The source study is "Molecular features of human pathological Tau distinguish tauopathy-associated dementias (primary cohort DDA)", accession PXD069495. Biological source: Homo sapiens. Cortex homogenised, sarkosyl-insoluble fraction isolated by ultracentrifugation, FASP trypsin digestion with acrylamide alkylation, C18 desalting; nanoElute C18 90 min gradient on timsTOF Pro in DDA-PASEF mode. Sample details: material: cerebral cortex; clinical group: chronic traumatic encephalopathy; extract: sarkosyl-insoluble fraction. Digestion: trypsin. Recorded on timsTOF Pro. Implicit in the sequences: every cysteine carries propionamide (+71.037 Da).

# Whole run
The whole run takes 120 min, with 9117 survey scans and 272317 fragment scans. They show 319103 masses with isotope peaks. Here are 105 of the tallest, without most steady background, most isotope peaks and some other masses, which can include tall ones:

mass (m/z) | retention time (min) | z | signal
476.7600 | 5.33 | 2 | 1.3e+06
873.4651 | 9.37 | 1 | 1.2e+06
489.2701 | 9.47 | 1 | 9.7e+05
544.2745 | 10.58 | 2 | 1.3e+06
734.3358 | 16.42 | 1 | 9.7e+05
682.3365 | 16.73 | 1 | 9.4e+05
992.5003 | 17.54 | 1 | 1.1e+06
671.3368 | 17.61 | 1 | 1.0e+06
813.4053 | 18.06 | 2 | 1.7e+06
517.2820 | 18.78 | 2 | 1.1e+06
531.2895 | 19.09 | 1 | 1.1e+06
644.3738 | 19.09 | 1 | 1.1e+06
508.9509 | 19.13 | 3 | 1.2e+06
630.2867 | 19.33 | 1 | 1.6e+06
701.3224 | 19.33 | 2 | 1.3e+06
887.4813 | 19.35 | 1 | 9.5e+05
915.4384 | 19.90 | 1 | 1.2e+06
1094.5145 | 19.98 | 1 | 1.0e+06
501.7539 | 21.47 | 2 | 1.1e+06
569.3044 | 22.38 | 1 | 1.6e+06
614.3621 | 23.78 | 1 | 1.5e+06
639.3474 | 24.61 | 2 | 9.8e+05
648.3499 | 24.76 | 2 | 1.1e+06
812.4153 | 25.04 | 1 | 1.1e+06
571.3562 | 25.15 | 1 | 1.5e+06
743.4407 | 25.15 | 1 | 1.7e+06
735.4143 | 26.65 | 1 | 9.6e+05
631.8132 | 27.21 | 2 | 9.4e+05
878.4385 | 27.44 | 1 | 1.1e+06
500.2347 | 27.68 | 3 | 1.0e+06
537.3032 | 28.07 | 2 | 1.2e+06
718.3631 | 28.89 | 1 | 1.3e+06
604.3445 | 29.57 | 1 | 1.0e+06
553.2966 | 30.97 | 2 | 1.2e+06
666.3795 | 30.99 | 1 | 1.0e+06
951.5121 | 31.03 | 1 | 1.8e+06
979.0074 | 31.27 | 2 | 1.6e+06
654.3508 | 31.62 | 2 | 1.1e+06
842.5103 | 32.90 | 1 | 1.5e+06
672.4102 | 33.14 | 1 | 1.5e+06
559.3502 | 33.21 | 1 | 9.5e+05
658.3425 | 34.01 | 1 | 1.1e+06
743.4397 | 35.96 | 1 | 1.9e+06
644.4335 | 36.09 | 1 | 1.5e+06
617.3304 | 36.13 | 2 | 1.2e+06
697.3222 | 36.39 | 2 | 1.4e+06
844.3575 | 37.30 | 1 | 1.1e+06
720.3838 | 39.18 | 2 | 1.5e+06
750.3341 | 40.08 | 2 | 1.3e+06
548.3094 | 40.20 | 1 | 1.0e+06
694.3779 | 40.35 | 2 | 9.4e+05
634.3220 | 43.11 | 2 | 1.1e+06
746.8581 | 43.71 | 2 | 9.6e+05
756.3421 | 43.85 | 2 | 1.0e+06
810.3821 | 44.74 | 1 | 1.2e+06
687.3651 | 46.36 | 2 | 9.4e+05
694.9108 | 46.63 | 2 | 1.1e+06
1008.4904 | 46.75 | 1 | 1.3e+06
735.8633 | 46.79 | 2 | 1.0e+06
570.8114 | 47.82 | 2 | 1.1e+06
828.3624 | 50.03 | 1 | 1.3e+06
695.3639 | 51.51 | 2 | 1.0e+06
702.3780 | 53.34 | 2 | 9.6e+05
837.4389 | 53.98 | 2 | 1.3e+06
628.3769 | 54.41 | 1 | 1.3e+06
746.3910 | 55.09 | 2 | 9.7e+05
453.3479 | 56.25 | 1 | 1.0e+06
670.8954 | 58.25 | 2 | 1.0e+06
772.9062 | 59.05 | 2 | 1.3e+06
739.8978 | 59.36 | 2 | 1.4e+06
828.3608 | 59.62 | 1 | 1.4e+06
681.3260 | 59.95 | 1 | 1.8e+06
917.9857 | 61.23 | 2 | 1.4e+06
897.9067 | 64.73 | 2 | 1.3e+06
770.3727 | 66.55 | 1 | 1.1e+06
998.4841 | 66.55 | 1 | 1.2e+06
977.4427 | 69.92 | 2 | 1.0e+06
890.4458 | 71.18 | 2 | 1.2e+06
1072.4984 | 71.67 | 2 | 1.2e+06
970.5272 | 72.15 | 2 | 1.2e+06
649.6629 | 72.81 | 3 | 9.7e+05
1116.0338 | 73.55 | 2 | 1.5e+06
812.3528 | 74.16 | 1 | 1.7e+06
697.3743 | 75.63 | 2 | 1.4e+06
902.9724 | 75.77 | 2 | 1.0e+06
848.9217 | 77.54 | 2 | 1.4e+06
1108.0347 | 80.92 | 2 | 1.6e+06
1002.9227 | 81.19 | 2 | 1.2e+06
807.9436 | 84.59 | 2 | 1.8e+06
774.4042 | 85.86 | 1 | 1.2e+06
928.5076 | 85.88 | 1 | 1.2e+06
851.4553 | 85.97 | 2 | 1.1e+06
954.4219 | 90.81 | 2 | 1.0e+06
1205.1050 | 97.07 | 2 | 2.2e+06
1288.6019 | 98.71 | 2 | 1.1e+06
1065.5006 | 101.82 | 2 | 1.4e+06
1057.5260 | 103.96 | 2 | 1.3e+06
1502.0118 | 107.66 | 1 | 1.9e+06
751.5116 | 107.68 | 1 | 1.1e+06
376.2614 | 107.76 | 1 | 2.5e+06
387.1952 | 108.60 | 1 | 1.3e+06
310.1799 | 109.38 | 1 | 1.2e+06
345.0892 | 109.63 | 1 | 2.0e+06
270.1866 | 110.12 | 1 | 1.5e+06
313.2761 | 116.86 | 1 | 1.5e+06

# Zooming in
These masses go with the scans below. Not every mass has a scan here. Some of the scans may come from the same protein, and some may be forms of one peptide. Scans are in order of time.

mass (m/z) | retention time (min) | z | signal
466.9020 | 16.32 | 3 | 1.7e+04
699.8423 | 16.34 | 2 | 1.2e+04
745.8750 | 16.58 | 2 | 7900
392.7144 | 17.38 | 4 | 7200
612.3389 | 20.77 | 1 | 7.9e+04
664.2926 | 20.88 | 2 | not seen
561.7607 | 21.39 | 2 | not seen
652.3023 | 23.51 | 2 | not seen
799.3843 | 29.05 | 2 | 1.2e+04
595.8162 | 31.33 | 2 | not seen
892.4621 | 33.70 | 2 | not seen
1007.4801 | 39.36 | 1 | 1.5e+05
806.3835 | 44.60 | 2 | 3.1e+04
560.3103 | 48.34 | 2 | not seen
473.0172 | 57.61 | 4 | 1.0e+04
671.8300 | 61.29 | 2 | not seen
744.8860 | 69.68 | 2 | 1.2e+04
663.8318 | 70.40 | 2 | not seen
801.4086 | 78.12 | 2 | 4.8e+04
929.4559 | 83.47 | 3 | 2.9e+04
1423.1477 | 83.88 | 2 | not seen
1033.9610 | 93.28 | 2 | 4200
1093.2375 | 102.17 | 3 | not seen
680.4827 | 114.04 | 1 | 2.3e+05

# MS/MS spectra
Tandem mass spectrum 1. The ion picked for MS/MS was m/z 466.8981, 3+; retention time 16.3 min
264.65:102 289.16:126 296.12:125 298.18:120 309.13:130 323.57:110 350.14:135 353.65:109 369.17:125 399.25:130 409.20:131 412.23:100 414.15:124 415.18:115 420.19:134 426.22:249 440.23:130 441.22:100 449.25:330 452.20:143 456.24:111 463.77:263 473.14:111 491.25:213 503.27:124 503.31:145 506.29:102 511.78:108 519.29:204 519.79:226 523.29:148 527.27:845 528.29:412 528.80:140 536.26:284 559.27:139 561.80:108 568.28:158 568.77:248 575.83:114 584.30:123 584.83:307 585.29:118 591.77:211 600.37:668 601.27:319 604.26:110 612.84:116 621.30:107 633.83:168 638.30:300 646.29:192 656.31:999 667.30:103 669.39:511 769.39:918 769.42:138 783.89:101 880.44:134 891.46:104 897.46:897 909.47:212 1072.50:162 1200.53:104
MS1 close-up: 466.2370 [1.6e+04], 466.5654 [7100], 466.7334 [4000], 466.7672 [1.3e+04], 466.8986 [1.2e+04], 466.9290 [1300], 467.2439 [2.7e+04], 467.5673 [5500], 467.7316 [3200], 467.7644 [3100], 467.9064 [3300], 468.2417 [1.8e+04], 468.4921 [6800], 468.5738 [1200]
Ranking:
- VVECQLETHNR (99%)
Peak annotations: 289.16 -> y2; 426.22 -> y3; 527.27 -> y4; 656.31 -> y5; 769.39 -> y6; 897.46 -> y7; 536.26 -> y8++; 1200.53 -> y9; 409.20 -> y3-NH3; 638.30 -> y5-H2O; 880.44 -> y7-NH3; 440.23 -> y7-H2O++; 591.77 -> y9-H2O++

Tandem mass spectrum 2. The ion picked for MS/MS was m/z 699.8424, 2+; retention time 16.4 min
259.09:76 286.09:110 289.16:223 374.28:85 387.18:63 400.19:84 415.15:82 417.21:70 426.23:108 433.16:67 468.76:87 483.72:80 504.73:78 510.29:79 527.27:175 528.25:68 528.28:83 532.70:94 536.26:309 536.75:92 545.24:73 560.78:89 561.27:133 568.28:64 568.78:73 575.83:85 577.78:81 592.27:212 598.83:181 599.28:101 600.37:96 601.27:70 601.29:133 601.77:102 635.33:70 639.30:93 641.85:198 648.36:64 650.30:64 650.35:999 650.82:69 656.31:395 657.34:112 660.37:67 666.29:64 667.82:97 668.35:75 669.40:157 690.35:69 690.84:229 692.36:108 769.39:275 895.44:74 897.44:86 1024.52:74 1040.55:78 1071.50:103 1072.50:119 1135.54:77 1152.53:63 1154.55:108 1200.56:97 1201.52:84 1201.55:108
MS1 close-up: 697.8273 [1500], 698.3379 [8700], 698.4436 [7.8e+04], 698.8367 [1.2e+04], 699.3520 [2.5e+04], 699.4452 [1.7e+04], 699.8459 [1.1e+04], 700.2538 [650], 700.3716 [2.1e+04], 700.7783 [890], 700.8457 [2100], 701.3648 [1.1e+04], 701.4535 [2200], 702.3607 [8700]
The same neutral mass as scan 1, at another charge and at about the same time. The peaks in common include that scan's y2, y3, y4, y5, y6, y7 and y8++.
Ranking:
- VVECQLETHNR (99%)
Peak annotations: 289.16 -> y2; 426.23 -> y3; 527.27 -> y4; 656.31 -> y5; 769.39 -> y6; 897.44 -> y7; 1071.50 -> y8; 536.26 -> y8++; 1200.56 -> y9; 650.30 -> y10++; 592.27 -> y9-NH3++; 690.84 -> prec-H2O++; 545.24 -> int. ECQL; 1072.50 -> y8 isotope

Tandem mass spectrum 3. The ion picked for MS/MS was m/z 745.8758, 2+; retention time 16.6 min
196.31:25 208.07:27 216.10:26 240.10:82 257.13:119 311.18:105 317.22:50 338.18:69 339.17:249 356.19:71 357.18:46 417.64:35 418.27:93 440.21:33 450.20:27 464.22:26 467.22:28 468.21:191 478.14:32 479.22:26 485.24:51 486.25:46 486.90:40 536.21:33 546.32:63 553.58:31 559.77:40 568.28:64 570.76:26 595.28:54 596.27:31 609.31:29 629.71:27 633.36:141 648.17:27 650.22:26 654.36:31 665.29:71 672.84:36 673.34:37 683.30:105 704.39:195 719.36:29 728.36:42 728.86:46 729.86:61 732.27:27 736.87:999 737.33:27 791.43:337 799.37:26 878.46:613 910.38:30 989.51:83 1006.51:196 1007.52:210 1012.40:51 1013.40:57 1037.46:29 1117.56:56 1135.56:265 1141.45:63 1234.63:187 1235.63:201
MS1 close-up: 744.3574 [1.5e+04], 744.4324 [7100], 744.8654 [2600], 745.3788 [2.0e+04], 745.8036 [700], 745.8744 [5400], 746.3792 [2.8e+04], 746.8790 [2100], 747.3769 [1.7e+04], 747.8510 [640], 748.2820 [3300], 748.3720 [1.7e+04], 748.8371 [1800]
Ranking:
- QQVEQSSASQTGIK (99%)
Peak annotations: 317.22 -> y3; 418.27 -> y4; 546.32 -> y5; 633.36 -> y6; 704.39 -> y7; 791.43 -> y8; 878.46 -> y9; 1006.51 -> y10; 1135.56 -> y11; 568.28 -> y11++; 1234.63 -> y12; 257.13 -> b2; 356.19 -> b3; 485.24 -> b4; 1117.56 -> y11-H2O; 559.77 -> y11-NH3++; 609.31 -> y12-NH3++; 672.84 -> y13-H2O++; 673.34 -> y13-NH3++; 240.10 -> b2-NH3; 338.18 -> b3-H2O; 339.17 -> b3-NH3; 467.22 -> b4-H2O; 468.21 -> b4-NH3; 595.28 -> b5-H2O; 596.27 -> b5-NH3; 683.30 -> b6-NH3; 736.87 -> prec-H2O++; 216.10 -> int. QS; 357.18 -> int. QVE; 1007.52 -> y10 isotope; 1235.63 -> y12 isotope

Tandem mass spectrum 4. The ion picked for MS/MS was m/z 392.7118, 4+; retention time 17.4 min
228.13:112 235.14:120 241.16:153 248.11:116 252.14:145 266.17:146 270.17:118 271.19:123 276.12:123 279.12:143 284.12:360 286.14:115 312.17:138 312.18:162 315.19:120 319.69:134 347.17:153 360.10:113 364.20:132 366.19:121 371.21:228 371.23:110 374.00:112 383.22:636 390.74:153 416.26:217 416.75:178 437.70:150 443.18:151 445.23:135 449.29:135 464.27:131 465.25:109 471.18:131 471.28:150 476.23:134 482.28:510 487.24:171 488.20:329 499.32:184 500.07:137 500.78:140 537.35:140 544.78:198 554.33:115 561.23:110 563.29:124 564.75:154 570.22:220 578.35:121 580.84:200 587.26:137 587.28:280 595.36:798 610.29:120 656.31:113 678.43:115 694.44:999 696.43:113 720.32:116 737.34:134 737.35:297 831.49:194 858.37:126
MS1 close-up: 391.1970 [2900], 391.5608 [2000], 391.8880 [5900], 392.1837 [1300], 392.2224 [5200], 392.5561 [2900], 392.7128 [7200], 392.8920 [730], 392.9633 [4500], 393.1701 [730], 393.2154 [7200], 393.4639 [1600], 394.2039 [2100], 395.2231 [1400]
Ranking:
- HCPTVQHVLVAHR (99%)
Peak annotations: 312.17 -> y2; 383.22 -> y3; 482.28 -> y4; 595.36 -> y5; 694.44 -> y6; 831.49 -> y7; 416.26 -> y7++; 737.34 -> b6; 437.70 -> b7++; 487.24 -> b8++; 465.25 -> b12+++; 366.19 -> y3-NH3; 578.35 -> y5-NH3; 720.32 -> b6-NH3; 284.12 -> a2; 449.29 -> int. HVLV

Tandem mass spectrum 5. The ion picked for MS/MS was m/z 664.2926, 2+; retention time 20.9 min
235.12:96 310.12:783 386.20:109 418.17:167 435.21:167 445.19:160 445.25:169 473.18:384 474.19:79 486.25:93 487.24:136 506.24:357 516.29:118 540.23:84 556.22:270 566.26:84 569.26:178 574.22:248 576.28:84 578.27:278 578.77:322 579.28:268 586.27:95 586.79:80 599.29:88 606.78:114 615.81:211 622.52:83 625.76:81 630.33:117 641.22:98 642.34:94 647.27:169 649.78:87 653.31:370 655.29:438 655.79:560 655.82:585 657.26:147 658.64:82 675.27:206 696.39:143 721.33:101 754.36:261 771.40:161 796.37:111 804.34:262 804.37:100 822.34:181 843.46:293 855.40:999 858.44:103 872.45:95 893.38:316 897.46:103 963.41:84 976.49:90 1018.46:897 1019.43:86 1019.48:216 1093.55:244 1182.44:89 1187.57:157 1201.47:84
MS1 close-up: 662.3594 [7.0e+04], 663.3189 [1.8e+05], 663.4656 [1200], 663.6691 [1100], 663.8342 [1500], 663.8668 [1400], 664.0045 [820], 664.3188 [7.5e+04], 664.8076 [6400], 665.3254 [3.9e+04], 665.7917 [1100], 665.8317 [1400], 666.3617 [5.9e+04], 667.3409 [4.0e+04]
Ranking:
- DGHYTTFACNK (99%)
Peak annotations: 435.21 -> y3; 506.24 -> y4; 653.31 -> y5; 754.36 -> y6; 855.40 -> y7; 1018.46 -> y8; 578.27 -> y9++; 606.78 -> y10++; 310.12 -> b3; 473.18 -> b4; 574.22 -> b5; 675.27 -> b6; 822.34 -> b7; 893.38 -> b8; 418.17 -> y3-NH3; 569.26 -> y9-H2O++; 556.22 -> b5-H2O; 657.26 -> b6-H2O; 804.34 -> b7-H2O; 445.19 -> a4; 647.27 -> a6; 655.29 -> prec-H2O++; 655.79 -> prec-NH3++; 578.77 -> y9++ isotope

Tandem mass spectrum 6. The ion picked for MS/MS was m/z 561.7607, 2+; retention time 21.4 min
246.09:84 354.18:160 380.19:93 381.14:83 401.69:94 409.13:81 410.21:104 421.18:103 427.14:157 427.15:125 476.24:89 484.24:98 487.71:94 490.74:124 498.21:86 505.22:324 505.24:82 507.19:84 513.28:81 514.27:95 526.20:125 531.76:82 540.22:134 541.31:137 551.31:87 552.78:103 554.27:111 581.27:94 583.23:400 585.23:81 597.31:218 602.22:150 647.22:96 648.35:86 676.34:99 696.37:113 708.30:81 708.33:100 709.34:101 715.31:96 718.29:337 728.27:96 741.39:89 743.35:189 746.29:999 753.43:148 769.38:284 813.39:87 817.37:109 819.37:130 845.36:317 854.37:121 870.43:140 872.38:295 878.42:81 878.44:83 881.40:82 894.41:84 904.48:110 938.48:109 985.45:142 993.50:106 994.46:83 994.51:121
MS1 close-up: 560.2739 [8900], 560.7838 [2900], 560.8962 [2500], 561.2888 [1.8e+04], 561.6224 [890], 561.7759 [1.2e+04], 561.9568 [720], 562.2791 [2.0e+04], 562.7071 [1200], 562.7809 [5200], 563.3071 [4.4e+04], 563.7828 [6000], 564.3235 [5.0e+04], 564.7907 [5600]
Ranking:
- HDCVGYVMK (99%)
Peak annotations: 597.31 -> y5; 696.37 -> y6; 870.43 -> y7; 985.45 -> y8; 427.14 -> b3; 526.20 -> b4; 583.23 -> b5; 746.29 -> b6; 845.36 -> b7; 409.13 -> b3-H2O; 728.27 -> b6-H2O; 498.21 -> a4; 718.29 -> a6; 817.37 -> a7

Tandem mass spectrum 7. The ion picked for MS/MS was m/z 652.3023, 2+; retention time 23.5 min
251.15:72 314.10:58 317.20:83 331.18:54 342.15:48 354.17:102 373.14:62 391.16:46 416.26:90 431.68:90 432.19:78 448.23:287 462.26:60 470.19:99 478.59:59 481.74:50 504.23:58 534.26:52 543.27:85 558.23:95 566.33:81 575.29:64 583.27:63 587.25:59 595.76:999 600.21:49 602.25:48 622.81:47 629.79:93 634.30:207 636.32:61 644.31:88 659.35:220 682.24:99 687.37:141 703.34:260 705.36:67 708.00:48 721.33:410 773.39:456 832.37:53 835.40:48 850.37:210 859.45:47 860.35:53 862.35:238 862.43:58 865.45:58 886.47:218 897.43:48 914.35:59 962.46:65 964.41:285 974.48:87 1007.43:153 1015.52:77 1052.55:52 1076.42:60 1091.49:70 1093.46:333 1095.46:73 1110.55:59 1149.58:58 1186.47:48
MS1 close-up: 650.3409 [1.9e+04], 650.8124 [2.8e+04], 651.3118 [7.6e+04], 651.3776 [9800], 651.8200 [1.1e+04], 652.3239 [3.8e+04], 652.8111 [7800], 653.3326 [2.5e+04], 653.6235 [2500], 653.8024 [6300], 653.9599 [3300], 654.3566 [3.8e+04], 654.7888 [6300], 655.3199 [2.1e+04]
Ranking:
- IPENESADVCR (99%)
Peak annotations: 448.23 -> y3; 634.30 -> y5; 721.33 -> y6; 850.37 -> y7; 964.41 -> y8; 1093.46 -> y9; 595.76 -> y10++; 583.27 -> b5; 832.37 -> y7-H2O; 1076.42 -> y9-NH3; 587.25 -> y10-NH3++; 373.14 -> int. ENE; 470.19 -> int. PENE

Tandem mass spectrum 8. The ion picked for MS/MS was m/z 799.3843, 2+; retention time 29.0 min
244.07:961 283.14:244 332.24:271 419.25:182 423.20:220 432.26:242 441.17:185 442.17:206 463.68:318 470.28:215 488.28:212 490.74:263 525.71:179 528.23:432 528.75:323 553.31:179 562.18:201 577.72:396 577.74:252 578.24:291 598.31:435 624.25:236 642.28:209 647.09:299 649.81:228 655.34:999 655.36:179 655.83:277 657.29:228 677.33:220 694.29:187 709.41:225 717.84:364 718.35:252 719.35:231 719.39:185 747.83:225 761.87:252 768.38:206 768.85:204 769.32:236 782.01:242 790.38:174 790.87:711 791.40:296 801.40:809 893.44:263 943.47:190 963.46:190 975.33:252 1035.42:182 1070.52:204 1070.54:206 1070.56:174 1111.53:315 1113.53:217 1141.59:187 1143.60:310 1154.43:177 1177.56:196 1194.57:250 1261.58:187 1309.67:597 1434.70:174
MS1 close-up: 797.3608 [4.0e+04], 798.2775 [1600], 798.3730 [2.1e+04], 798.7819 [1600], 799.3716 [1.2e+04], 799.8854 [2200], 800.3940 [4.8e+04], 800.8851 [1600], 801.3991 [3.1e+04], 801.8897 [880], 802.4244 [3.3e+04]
Ranking:
- CNPAASDHDTAIALK (90%)
Peak annotations: 1070.54 -> y10; 1141.59 -> y11; 1309.67 -> y13; 655.34 -> y13++; 528.23 -> b5; 1154.43 -> b11; 577.72 -> b11++; 598.31 -> y12-NH3++; 790.38 -> prec-H2O++; 790.87 -> prec-NH3++; 283.14 -> int. NPA

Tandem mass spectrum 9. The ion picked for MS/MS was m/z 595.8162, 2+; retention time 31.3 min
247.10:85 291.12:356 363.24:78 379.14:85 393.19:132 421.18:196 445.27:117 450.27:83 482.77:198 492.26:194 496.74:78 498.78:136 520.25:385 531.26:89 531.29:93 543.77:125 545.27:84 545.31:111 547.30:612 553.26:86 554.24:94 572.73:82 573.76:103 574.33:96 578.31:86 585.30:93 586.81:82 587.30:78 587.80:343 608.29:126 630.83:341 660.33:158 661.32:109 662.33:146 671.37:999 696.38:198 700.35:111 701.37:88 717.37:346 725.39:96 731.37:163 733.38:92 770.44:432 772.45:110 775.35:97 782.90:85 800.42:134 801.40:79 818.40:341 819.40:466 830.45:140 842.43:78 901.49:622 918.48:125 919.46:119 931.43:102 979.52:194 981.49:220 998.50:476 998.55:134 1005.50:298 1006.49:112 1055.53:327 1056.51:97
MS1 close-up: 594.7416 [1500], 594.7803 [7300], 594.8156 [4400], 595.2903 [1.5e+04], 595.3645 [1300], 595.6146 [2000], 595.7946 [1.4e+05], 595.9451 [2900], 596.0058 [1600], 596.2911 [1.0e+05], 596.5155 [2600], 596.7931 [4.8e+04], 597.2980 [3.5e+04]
Ranking:
- PEGHVPEGAGLK (99%)
Peak annotations: 445.27 -> y5; 574.33 -> y6; 671.37 -> y7; 770.44 -> y8; 482.77 -> y10++; 421.18 -> b4; 520.25 -> b5; 931.43 -> b10; 393.19 -> a4; 492.26 -> a5; 586.81 -> prec-H2O++; 587.30 -> prec-NH3++

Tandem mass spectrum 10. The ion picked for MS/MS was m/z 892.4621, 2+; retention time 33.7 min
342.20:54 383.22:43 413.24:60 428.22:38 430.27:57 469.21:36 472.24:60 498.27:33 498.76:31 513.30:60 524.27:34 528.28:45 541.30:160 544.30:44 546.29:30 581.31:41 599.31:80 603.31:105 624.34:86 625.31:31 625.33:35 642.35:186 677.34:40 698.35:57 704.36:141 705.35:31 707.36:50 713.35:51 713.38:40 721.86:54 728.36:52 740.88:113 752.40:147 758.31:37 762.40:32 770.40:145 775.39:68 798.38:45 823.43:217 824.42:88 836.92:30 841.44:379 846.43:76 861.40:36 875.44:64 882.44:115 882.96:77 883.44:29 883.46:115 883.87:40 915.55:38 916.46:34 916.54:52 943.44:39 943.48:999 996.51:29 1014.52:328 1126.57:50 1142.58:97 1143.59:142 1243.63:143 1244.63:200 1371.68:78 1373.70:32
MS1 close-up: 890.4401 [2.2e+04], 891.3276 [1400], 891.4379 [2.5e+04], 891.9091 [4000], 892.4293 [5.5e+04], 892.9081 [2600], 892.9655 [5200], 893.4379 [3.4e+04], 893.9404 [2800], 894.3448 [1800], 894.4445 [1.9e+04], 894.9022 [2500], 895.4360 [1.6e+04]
Ranking:
- LEVAQTQAPAATGGEAAAK (99%)
Peak annotations: 546.29 -> y6; 603.31 -> y7; 704.36 -> y8; 775.39 -> y9; 846.43 -> y10; 943.48 -> y11; 472.24 -> y11++; 1014.52 -> y12; 1142.58 -> y13; 1243.63 -> y14; 1371.68 -> y15; 721.86 -> y16++; 342.20 -> b3; 413.24 -> b4; 541.30 -> b5; 642.35 -> b6; 770.40 -> b7; 841.44 -> b8; 528.28 -> y6-H2O; 996.51 -> y12-H2O; 498.76 -> y12-H2O++; 677.34 -> y15-H2O++; 713.35 -> y16-NH3++; 762.40 -> y17-H2O++; 524.27 -> b5-NH3; 624.34 -> b6-H2O; 625.31 -> b6-NH3; 752.40 -> b7-H2O; 823.43 -> b8-H2O; 824.42 -> b8-NH3; 513.30 -> a5; 883.46 -> prec-H2O++; 1244.63 -> y14 isotope

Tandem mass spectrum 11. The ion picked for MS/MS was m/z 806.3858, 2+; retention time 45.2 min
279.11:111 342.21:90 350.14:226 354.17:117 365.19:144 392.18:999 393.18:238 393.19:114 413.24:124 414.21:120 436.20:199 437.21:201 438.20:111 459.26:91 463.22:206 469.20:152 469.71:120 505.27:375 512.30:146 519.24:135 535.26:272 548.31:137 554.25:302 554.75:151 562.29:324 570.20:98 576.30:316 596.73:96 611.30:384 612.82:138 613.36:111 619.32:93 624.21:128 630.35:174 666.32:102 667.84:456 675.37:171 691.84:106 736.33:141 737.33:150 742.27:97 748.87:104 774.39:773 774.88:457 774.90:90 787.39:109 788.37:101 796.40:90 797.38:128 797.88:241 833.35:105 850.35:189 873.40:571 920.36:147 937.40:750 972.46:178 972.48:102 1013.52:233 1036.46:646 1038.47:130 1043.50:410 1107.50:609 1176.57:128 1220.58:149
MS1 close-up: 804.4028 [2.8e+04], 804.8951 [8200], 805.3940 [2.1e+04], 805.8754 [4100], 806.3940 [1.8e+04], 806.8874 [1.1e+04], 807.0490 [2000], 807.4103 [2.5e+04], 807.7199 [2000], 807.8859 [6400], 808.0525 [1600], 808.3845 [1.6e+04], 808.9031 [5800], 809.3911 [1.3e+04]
Ranking:
- YDLIAVSNHYGGM(+15.99)R (98%)
Peak annotations: 436.20 -> y4; 736.33 -> y6; 850.35 -> y7; 937.40 -> y8; 469.20 -> y8++; 1036.46 -> y9; 1107.50 -> y10; 554.25 -> y10++; 1220.58 -> y11; 392.18 -> b3; 505.27 -> b4; 576.30 -> b5; 675.37 -> b6; 1013.52 -> b9; 1176.57 -> b10; 535.26 -> y5-CH4SO; 833.35 -> y7-NH3; 920.36 -> y8-NH3; 972.46 -> y9-CH4SO; 1043.50 -> y10-CH4SO; 548.31 -> a5; 774.39 -> prec-CH4SO++; 797.38 -> prec-H2O++; 797.88 -> prec-NH3++; 413.24 -> int. DLIA

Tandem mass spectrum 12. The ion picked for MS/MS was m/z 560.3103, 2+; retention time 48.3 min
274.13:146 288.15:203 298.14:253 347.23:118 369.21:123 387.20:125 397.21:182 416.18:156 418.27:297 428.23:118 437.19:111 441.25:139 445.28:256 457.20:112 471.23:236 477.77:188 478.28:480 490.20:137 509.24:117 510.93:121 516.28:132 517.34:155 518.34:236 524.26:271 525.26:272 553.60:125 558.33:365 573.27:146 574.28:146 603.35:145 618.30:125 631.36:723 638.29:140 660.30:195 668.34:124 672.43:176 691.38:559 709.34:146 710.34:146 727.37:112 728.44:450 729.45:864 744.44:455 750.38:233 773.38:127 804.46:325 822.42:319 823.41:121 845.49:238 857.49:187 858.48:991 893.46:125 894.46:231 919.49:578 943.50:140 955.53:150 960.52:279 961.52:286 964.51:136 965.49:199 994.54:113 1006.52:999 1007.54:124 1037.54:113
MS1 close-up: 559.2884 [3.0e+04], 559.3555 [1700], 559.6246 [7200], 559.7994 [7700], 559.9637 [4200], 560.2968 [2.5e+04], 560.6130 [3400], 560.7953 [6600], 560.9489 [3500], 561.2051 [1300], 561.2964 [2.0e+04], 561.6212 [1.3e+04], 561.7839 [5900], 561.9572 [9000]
Ranking:
- ISDLCVALSK (99%)
Peak annotations: 347.23 -> y3; 418.27 -> y4; 517.34 -> y5; 691.38 -> y6; 804.46 -> y7; 919.49 -> y8; 1006.52 -> y9; 773.38 -> b7; 298.14 -> b3-H2O; 288.15 -> a3
Looks chimeric with: SADTLWGIQK, charge 2, m/z 559.80; its peaks: 445.28 -> y4; 631.36 -> y5; 744.44 -> y6; 845.49 -> y7; 960.52 -> y8

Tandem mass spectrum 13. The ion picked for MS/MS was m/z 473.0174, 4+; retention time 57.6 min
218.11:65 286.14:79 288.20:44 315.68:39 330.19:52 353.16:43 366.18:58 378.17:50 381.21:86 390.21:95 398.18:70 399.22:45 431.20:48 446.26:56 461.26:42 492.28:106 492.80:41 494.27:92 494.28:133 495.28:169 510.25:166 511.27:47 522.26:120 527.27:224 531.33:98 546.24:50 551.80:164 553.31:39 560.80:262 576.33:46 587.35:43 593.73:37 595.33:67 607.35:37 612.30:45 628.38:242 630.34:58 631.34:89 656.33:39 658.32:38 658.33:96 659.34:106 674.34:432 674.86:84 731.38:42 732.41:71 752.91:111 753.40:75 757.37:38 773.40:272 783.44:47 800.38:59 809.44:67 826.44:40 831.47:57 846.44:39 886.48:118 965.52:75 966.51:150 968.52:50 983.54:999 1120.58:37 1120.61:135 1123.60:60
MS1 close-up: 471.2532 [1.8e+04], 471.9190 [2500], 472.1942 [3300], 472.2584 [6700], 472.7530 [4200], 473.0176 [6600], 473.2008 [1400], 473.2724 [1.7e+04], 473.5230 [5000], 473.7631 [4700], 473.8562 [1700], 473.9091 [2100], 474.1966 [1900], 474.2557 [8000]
Ranking:
- VATLGVEVHPLVFHTNR (99%)
Peak annotations: 390.21 -> y3; 527.27 -> y4; 674.34 -> y5; 773.40 -> y6; 886.48 -> y7; 983.54 -> y8; 492.28 -> y8++; 1120.61 -> y9; 560.80 -> y9++; 674.86 -> y11++; 752.91 -> y13++; 809.44 -> y14++; 510.25 -> y4-NH3; 656.33 -> y5-H2O; 965.52 -> y8-H2O; 966.51 -> y8-NH3; 551.80 -> y9-H2O++; 286.14 -> int. GVE; 353.16 -> int. HTN

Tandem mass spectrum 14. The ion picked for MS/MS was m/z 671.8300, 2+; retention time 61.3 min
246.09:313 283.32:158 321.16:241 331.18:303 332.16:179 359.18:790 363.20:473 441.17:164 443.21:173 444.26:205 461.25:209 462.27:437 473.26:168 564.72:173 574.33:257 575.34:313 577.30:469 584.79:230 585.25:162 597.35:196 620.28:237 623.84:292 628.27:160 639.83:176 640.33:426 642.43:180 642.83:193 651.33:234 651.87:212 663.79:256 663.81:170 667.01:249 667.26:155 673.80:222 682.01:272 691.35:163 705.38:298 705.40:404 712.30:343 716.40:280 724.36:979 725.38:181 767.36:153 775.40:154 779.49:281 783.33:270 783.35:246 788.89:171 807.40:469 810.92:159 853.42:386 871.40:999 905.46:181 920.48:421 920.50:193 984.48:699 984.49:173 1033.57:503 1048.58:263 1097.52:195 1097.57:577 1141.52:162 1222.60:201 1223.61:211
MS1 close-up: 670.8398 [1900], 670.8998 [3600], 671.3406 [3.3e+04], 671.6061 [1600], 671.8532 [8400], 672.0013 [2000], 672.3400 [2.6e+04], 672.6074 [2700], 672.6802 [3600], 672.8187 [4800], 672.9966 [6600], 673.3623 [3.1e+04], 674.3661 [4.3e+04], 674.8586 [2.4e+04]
Ranking:
- CAIIM(+15.99)FDVTSR (99%)
Peak annotations: 363.20 -> y3; 462.27 -> y4; 577.30 -> y5; 724.36 -> y6; 871.40 -> y7; 984.48 -> y8; 1097.57 -> y9; 246.09 -> b2; 359.18 -> b3; 444.26 -> y4-H2O; 807.40 -> y7-CH4SO; 1033.57 -> y9-CH4SO; 331.18 -> a3; 639.83 -> prec-CH4SO++

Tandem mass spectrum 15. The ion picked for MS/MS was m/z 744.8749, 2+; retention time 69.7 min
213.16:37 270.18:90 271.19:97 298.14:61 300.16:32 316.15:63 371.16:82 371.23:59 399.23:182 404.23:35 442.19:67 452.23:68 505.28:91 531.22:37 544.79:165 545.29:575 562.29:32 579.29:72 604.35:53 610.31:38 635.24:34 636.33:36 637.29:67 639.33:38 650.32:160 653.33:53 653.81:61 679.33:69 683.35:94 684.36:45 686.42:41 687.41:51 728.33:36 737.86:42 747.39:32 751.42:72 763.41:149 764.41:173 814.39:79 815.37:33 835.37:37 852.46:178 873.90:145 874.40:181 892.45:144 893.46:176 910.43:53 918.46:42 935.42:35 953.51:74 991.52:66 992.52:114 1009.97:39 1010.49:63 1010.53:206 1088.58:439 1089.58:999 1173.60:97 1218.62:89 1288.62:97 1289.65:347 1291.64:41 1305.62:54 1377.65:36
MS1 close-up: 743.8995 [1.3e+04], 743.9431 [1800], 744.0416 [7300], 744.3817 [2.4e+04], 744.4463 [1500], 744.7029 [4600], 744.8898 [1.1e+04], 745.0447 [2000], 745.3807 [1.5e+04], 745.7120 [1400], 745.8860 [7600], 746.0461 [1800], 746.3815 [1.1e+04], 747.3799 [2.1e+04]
Ranking:
- LSDYGTTFVTAWK (99%)
Peak annotations: 404.23 -> y3; 505.28 -> y4; 604.35 -> y5; 751.42 -> y6; 852.46 -> y7; 953.51 -> y8; 1010.53 -> y9; 1173.60 -> y10; 1288.62 -> y11; 316.15 -> b3; 637.29 -> b6; 992.52 -> y9-H2O; 679.33 -> y12-H2O++; 298.14 -> b3-H2O

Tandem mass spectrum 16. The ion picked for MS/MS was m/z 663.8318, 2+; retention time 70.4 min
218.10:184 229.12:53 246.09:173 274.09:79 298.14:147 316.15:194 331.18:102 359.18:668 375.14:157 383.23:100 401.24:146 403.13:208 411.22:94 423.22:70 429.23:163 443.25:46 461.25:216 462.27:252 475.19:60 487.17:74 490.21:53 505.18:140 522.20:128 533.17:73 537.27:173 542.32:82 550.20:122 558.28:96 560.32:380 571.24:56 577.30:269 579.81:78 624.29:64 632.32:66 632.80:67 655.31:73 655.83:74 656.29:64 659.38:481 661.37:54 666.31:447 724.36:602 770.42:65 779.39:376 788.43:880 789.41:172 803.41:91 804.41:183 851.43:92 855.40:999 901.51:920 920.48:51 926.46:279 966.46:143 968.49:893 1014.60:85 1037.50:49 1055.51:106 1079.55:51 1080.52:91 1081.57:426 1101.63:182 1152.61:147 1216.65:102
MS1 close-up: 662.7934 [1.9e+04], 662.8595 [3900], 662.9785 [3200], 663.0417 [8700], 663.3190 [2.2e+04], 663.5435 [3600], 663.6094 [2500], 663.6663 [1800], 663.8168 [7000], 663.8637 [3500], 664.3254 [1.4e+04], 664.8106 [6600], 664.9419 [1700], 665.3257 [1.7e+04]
Compared with scan 14, this peptide measures about 16.00 Da lighter. Recurring here: that scan's b2, b3, y4, y5 and y6. Shifted by that mass: that scan's y7 to 855.40, y8 to 968.49, y9 to 1081.57.
Ranking:
- CAIIMFDVTSR (99%)
Peak annotations: 462.27 -> y4; 577.30 -> y5; 724.36 -> y6; 855.40 -> y7; 968.49 -> y8; 1081.57 -> y9; 1152.61 -> y10; 246.09 -> b2; 359.18 -> b3; 218.10 -> a2; 331.18 -> a3; 655.31 -> prec-NH3++; 298.14 -> int. DVT-H2O; 316.15 -> int. DVT

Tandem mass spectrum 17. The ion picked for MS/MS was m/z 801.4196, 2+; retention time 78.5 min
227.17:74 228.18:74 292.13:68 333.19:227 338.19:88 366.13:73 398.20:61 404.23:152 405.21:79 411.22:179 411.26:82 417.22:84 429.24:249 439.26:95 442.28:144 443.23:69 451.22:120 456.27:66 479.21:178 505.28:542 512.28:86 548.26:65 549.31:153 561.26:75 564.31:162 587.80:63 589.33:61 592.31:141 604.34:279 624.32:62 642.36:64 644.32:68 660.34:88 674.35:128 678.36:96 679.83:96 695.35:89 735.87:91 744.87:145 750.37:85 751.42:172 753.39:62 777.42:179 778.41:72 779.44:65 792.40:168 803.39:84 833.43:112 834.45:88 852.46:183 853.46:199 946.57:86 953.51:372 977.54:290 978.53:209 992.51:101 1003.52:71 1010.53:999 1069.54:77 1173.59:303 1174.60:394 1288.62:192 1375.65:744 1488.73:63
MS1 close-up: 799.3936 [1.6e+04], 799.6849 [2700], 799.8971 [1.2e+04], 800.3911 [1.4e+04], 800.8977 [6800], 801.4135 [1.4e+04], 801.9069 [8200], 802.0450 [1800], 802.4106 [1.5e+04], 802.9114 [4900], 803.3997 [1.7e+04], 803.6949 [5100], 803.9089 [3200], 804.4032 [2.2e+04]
Against scan 15, this peptide measures about 113.09 Da heavier. Recurring here: scan 15's y4, y5, y6, y7, y8, y9, y10 and y11. Shifted by that mass: that scan's b3 to 429.24 (b4 here), b6 to 750.37 (b7 here).
Ranking:
- ILSDYGTTFVTAWK (99%)
Peak annotations: 333.19 -> y2; 404.23 -> y3; 505.28 -> y4; 604.34 -> y5; 751.42 -> y6; 852.46 -> y7; 953.51 -> y8; 1010.53 -> y9; 1173.59 -> y10; 1288.62 -> y11; 1375.65 -> y12; 1488.73 -> y13; 744.87 -> y13++; 227.17 -> b2; 429.24 -> b4; 592.31 -> b5; 750.37 -> b7; 834.45 -> y7-H2O; 992.51 -> y9-H2O; 679.83 -> y12-NH3++; 735.87 -> y13-H2O++; 411.22 -> b4-H2O; 792.40 -> prec-H2O++; 366.13 -> int. SDY; 479.21 -> int. LSDY; 853.46 -> y7 isotope; 1174.60 -> y10 isotope

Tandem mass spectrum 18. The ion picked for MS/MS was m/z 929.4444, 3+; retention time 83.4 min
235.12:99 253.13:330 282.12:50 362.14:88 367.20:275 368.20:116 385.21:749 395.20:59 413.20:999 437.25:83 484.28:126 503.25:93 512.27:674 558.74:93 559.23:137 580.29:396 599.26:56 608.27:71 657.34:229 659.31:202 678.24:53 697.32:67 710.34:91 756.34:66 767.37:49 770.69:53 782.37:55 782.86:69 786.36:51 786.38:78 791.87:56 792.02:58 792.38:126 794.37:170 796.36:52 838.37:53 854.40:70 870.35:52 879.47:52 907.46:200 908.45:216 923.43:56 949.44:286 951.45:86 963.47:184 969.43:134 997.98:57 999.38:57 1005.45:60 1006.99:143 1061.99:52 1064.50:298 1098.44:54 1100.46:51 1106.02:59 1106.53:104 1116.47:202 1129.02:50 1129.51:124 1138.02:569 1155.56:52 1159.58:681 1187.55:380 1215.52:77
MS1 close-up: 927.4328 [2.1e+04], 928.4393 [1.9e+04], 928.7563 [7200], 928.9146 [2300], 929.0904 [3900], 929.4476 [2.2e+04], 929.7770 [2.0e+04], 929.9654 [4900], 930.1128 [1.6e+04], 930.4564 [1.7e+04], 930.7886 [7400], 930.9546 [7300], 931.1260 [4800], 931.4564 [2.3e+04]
Ranking:
- QFEFSVDSFQIVLDPM(+15.99)LDFYSDK (50%)
- something unlisted (50%)
Peak annotations: 659.31 -> y5; 786.38 -> y13++; 1215.52 -> b10; 923.43 -> prec-H2O+++

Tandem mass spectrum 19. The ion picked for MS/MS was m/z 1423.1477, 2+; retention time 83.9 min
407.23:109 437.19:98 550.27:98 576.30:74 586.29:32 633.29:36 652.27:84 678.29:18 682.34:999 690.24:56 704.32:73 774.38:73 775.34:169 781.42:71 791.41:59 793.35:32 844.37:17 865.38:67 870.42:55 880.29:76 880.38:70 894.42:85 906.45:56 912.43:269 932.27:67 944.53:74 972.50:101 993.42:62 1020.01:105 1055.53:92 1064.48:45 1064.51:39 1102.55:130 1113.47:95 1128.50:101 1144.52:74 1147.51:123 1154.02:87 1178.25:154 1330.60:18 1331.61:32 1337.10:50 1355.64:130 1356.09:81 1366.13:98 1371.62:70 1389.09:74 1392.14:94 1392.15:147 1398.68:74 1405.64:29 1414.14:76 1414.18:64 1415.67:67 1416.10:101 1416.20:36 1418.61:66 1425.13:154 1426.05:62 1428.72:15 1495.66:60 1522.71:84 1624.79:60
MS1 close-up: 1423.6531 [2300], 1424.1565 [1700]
Ranking:
- TAM(+15.99)SSWLSTFTTSTSQSLTEPPDEKP (90%)
Peak annotations: 682.34 -> y6; 912.43 -> y8; 1337.10 -> y24++; 793.35 -> b7; 880.38 -> b8; 1128.50 -> b10; 1330.60 -> b12; 894.42 -> y8-H2O; 775.34 -> b7-H2O; 1414.14 -> prec-H2O++

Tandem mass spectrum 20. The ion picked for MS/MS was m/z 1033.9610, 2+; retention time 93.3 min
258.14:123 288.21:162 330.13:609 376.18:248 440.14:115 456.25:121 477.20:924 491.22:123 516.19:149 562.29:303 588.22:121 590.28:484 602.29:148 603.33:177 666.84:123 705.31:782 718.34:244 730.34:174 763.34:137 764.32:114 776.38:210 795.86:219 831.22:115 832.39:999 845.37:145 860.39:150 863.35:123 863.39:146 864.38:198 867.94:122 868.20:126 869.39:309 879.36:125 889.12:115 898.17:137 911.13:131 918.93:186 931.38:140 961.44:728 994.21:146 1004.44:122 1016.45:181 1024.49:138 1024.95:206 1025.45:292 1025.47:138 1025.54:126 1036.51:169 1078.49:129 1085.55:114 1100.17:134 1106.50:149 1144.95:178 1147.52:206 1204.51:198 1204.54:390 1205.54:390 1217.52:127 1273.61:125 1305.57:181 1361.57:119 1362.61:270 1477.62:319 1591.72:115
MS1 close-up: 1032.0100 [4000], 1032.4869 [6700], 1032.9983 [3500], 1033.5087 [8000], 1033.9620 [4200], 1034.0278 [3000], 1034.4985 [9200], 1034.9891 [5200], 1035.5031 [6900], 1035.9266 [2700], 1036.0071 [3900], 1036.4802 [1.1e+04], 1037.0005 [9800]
Ranking:
- DDVFLDGTGWEGGDEWIR (99%)
Peak annotations: 288.21 -> y2; 603.33 -> y4; 718.34 -> y5; 832.39 -> y7; 961.44 -> y8; 1147.52 -> y9; 1204.54 -> y10; 1305.57 -> y11; 1362.61 -> y12; 1477.62 -> y13; 795.86 -> y14++; 869.39 -> y15++; 918.93 -> y16++; 330.13 -> b3; 477.20 -> b4; 590.28 -> b5; 705.31 -> b6; 863.39 -> b8; 1106.50 -> b10; 860.39 -> y15-H2O++; 845.37 -> b8-H2O; 1217.52 -> b11-H2O; 1024.95 -> prec-H2O++; 1025.45 -> prec-NH3++; 376.18 -> int. FLD; 1205.54 -> y10 isotope

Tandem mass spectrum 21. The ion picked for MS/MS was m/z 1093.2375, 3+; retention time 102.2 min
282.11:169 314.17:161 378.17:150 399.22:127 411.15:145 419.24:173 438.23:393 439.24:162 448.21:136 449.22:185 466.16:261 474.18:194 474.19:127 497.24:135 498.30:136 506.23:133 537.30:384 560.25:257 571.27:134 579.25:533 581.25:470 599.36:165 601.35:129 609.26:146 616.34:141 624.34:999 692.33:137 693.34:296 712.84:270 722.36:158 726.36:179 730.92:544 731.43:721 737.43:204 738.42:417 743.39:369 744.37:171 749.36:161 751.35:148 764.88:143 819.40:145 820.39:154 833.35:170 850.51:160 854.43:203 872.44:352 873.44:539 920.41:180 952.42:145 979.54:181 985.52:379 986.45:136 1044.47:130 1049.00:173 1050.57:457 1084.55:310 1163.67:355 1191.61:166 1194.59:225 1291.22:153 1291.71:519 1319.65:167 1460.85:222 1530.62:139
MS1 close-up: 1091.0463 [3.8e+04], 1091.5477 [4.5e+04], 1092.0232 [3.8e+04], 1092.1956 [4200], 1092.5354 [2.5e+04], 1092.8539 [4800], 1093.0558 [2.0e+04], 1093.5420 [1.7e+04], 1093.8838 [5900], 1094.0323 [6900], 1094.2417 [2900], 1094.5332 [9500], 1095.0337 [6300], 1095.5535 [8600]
Ranking:
- IITSEAQELGDTTTLEDPSIIAEILSVYQK (90%)
Peak annotations: 438.23 -> y3; 537.30 -> y4; 624.34 -> y5; 737.43 -> y6; 850.51 -> y7; 979.54 -> y8; 1050.57 -> y9; 1163.67 -> y10; 1460.85 -> y13; 730.92 -> y13++; 743.39 -> b7; 872.44 -> b8; 985.52 -> b9; 726.36 -> b7-NH3; 854.43 -> b8-H2O; 314.17 -> int. IAE; 731.43 -> y13++ isotope

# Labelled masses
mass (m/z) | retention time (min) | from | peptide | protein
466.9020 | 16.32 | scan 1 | VVECQLETHNR | WNK1
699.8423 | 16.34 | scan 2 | VVECQLETHNR | WNK1
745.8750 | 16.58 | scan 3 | QQVEQSSASQTGIK | WNK1
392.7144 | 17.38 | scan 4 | HCPTVQHVLVAHR | ACSS1
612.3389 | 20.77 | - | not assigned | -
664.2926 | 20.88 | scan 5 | DGHYTTFACNK | USP11
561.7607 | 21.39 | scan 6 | HDCVGYVMK | USP11
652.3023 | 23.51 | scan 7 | IPENESADVCR | PLXNC1
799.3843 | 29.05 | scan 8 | CNPAASDHDTAIALK | PLXNC1
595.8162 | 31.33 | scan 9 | PEGHVPEGAGLK | AHNAK2
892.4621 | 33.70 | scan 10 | LEVAQTQAPAATGGEAAAK | AHNAK2
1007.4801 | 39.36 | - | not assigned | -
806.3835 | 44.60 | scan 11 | YDLIAVSNHYGGM(+15.99)R | USP11
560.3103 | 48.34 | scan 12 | ISDLCVALSK | USP11
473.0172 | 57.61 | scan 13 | VATLGVEVHPLVFHTNR | RAN
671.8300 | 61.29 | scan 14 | CAIIM(+15.99)FDVTSR | RAN
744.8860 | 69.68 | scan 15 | LSDYGTTFVTAWK | AVL9
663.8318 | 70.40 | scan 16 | CAIIMFDVTSR | RAN
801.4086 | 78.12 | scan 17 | ILSDYGTTFVTAWK | AVL9
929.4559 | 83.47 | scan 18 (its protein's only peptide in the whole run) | QFEFSVDSFQIVLDPM(+15.99)LDFYSDK (uncertain) | TENT5D, if the peptide is right (rests on one peptide)
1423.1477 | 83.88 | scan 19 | TAM(+15.99)SSWLSTFTTSTSQSLTEPPDEKP | AVL9
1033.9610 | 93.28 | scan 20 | DDVFLDGTGWEGGDEWIR | AVL9
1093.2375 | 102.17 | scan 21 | IITSEAQELGDTTTLEDPSIIAEILSVYQK | ACSS1
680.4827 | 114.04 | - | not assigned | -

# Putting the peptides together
- Scans 1, 2 and 3: 2 peptides of Serine/threonine-protein kinase WNK1 (WNK1, Q9H4A3). These scans cover residues 591-604 and 1132-1142 of its 2382 residues.
- Scans 4 and 21: 2 peptides of Acetyl-coenzyme A synthetase 2-like, mitochondrial (ACSS1, Q9NUB1). These scans cover residues 241-253 and 651-680 of its 689 residues.
- Scans 5, 6, 11 and 12: 4 peptides of Ubiquitin carboxyl-terminal hydrolase 11 (USP11, P51784). These scans cover residues 522-531, 767-775 and 872-896 of its 963 residues.
- Scans 7 and 8: 2 peptides of Plexin-C1 (PLXNC1, O60486). These scans cover residues 194-208 and 1208-1218 of its 1568 residues.
- Scans 9 and 10: 2 peptides of Protein AHNAK2 (AHNAK2, Q8IVF2). These scans cover residues 2057-2068 and 5213-5231 of its 5795 residues.
- Scans 13, 14 and 16: 2 peptides of GTP-binding nuclear protein Ran (RAN, P62826). These scans cover residues 40-56 and 85-95 of its 216 residues.
- Scans 15, 17, 19 and 20: 4 peptides of Late secretory pathway protein AVL9 homolog (AVL9, Q8NBF6). These scans cover residues 489-506, 528-541 and 623-648 of its 648 residues.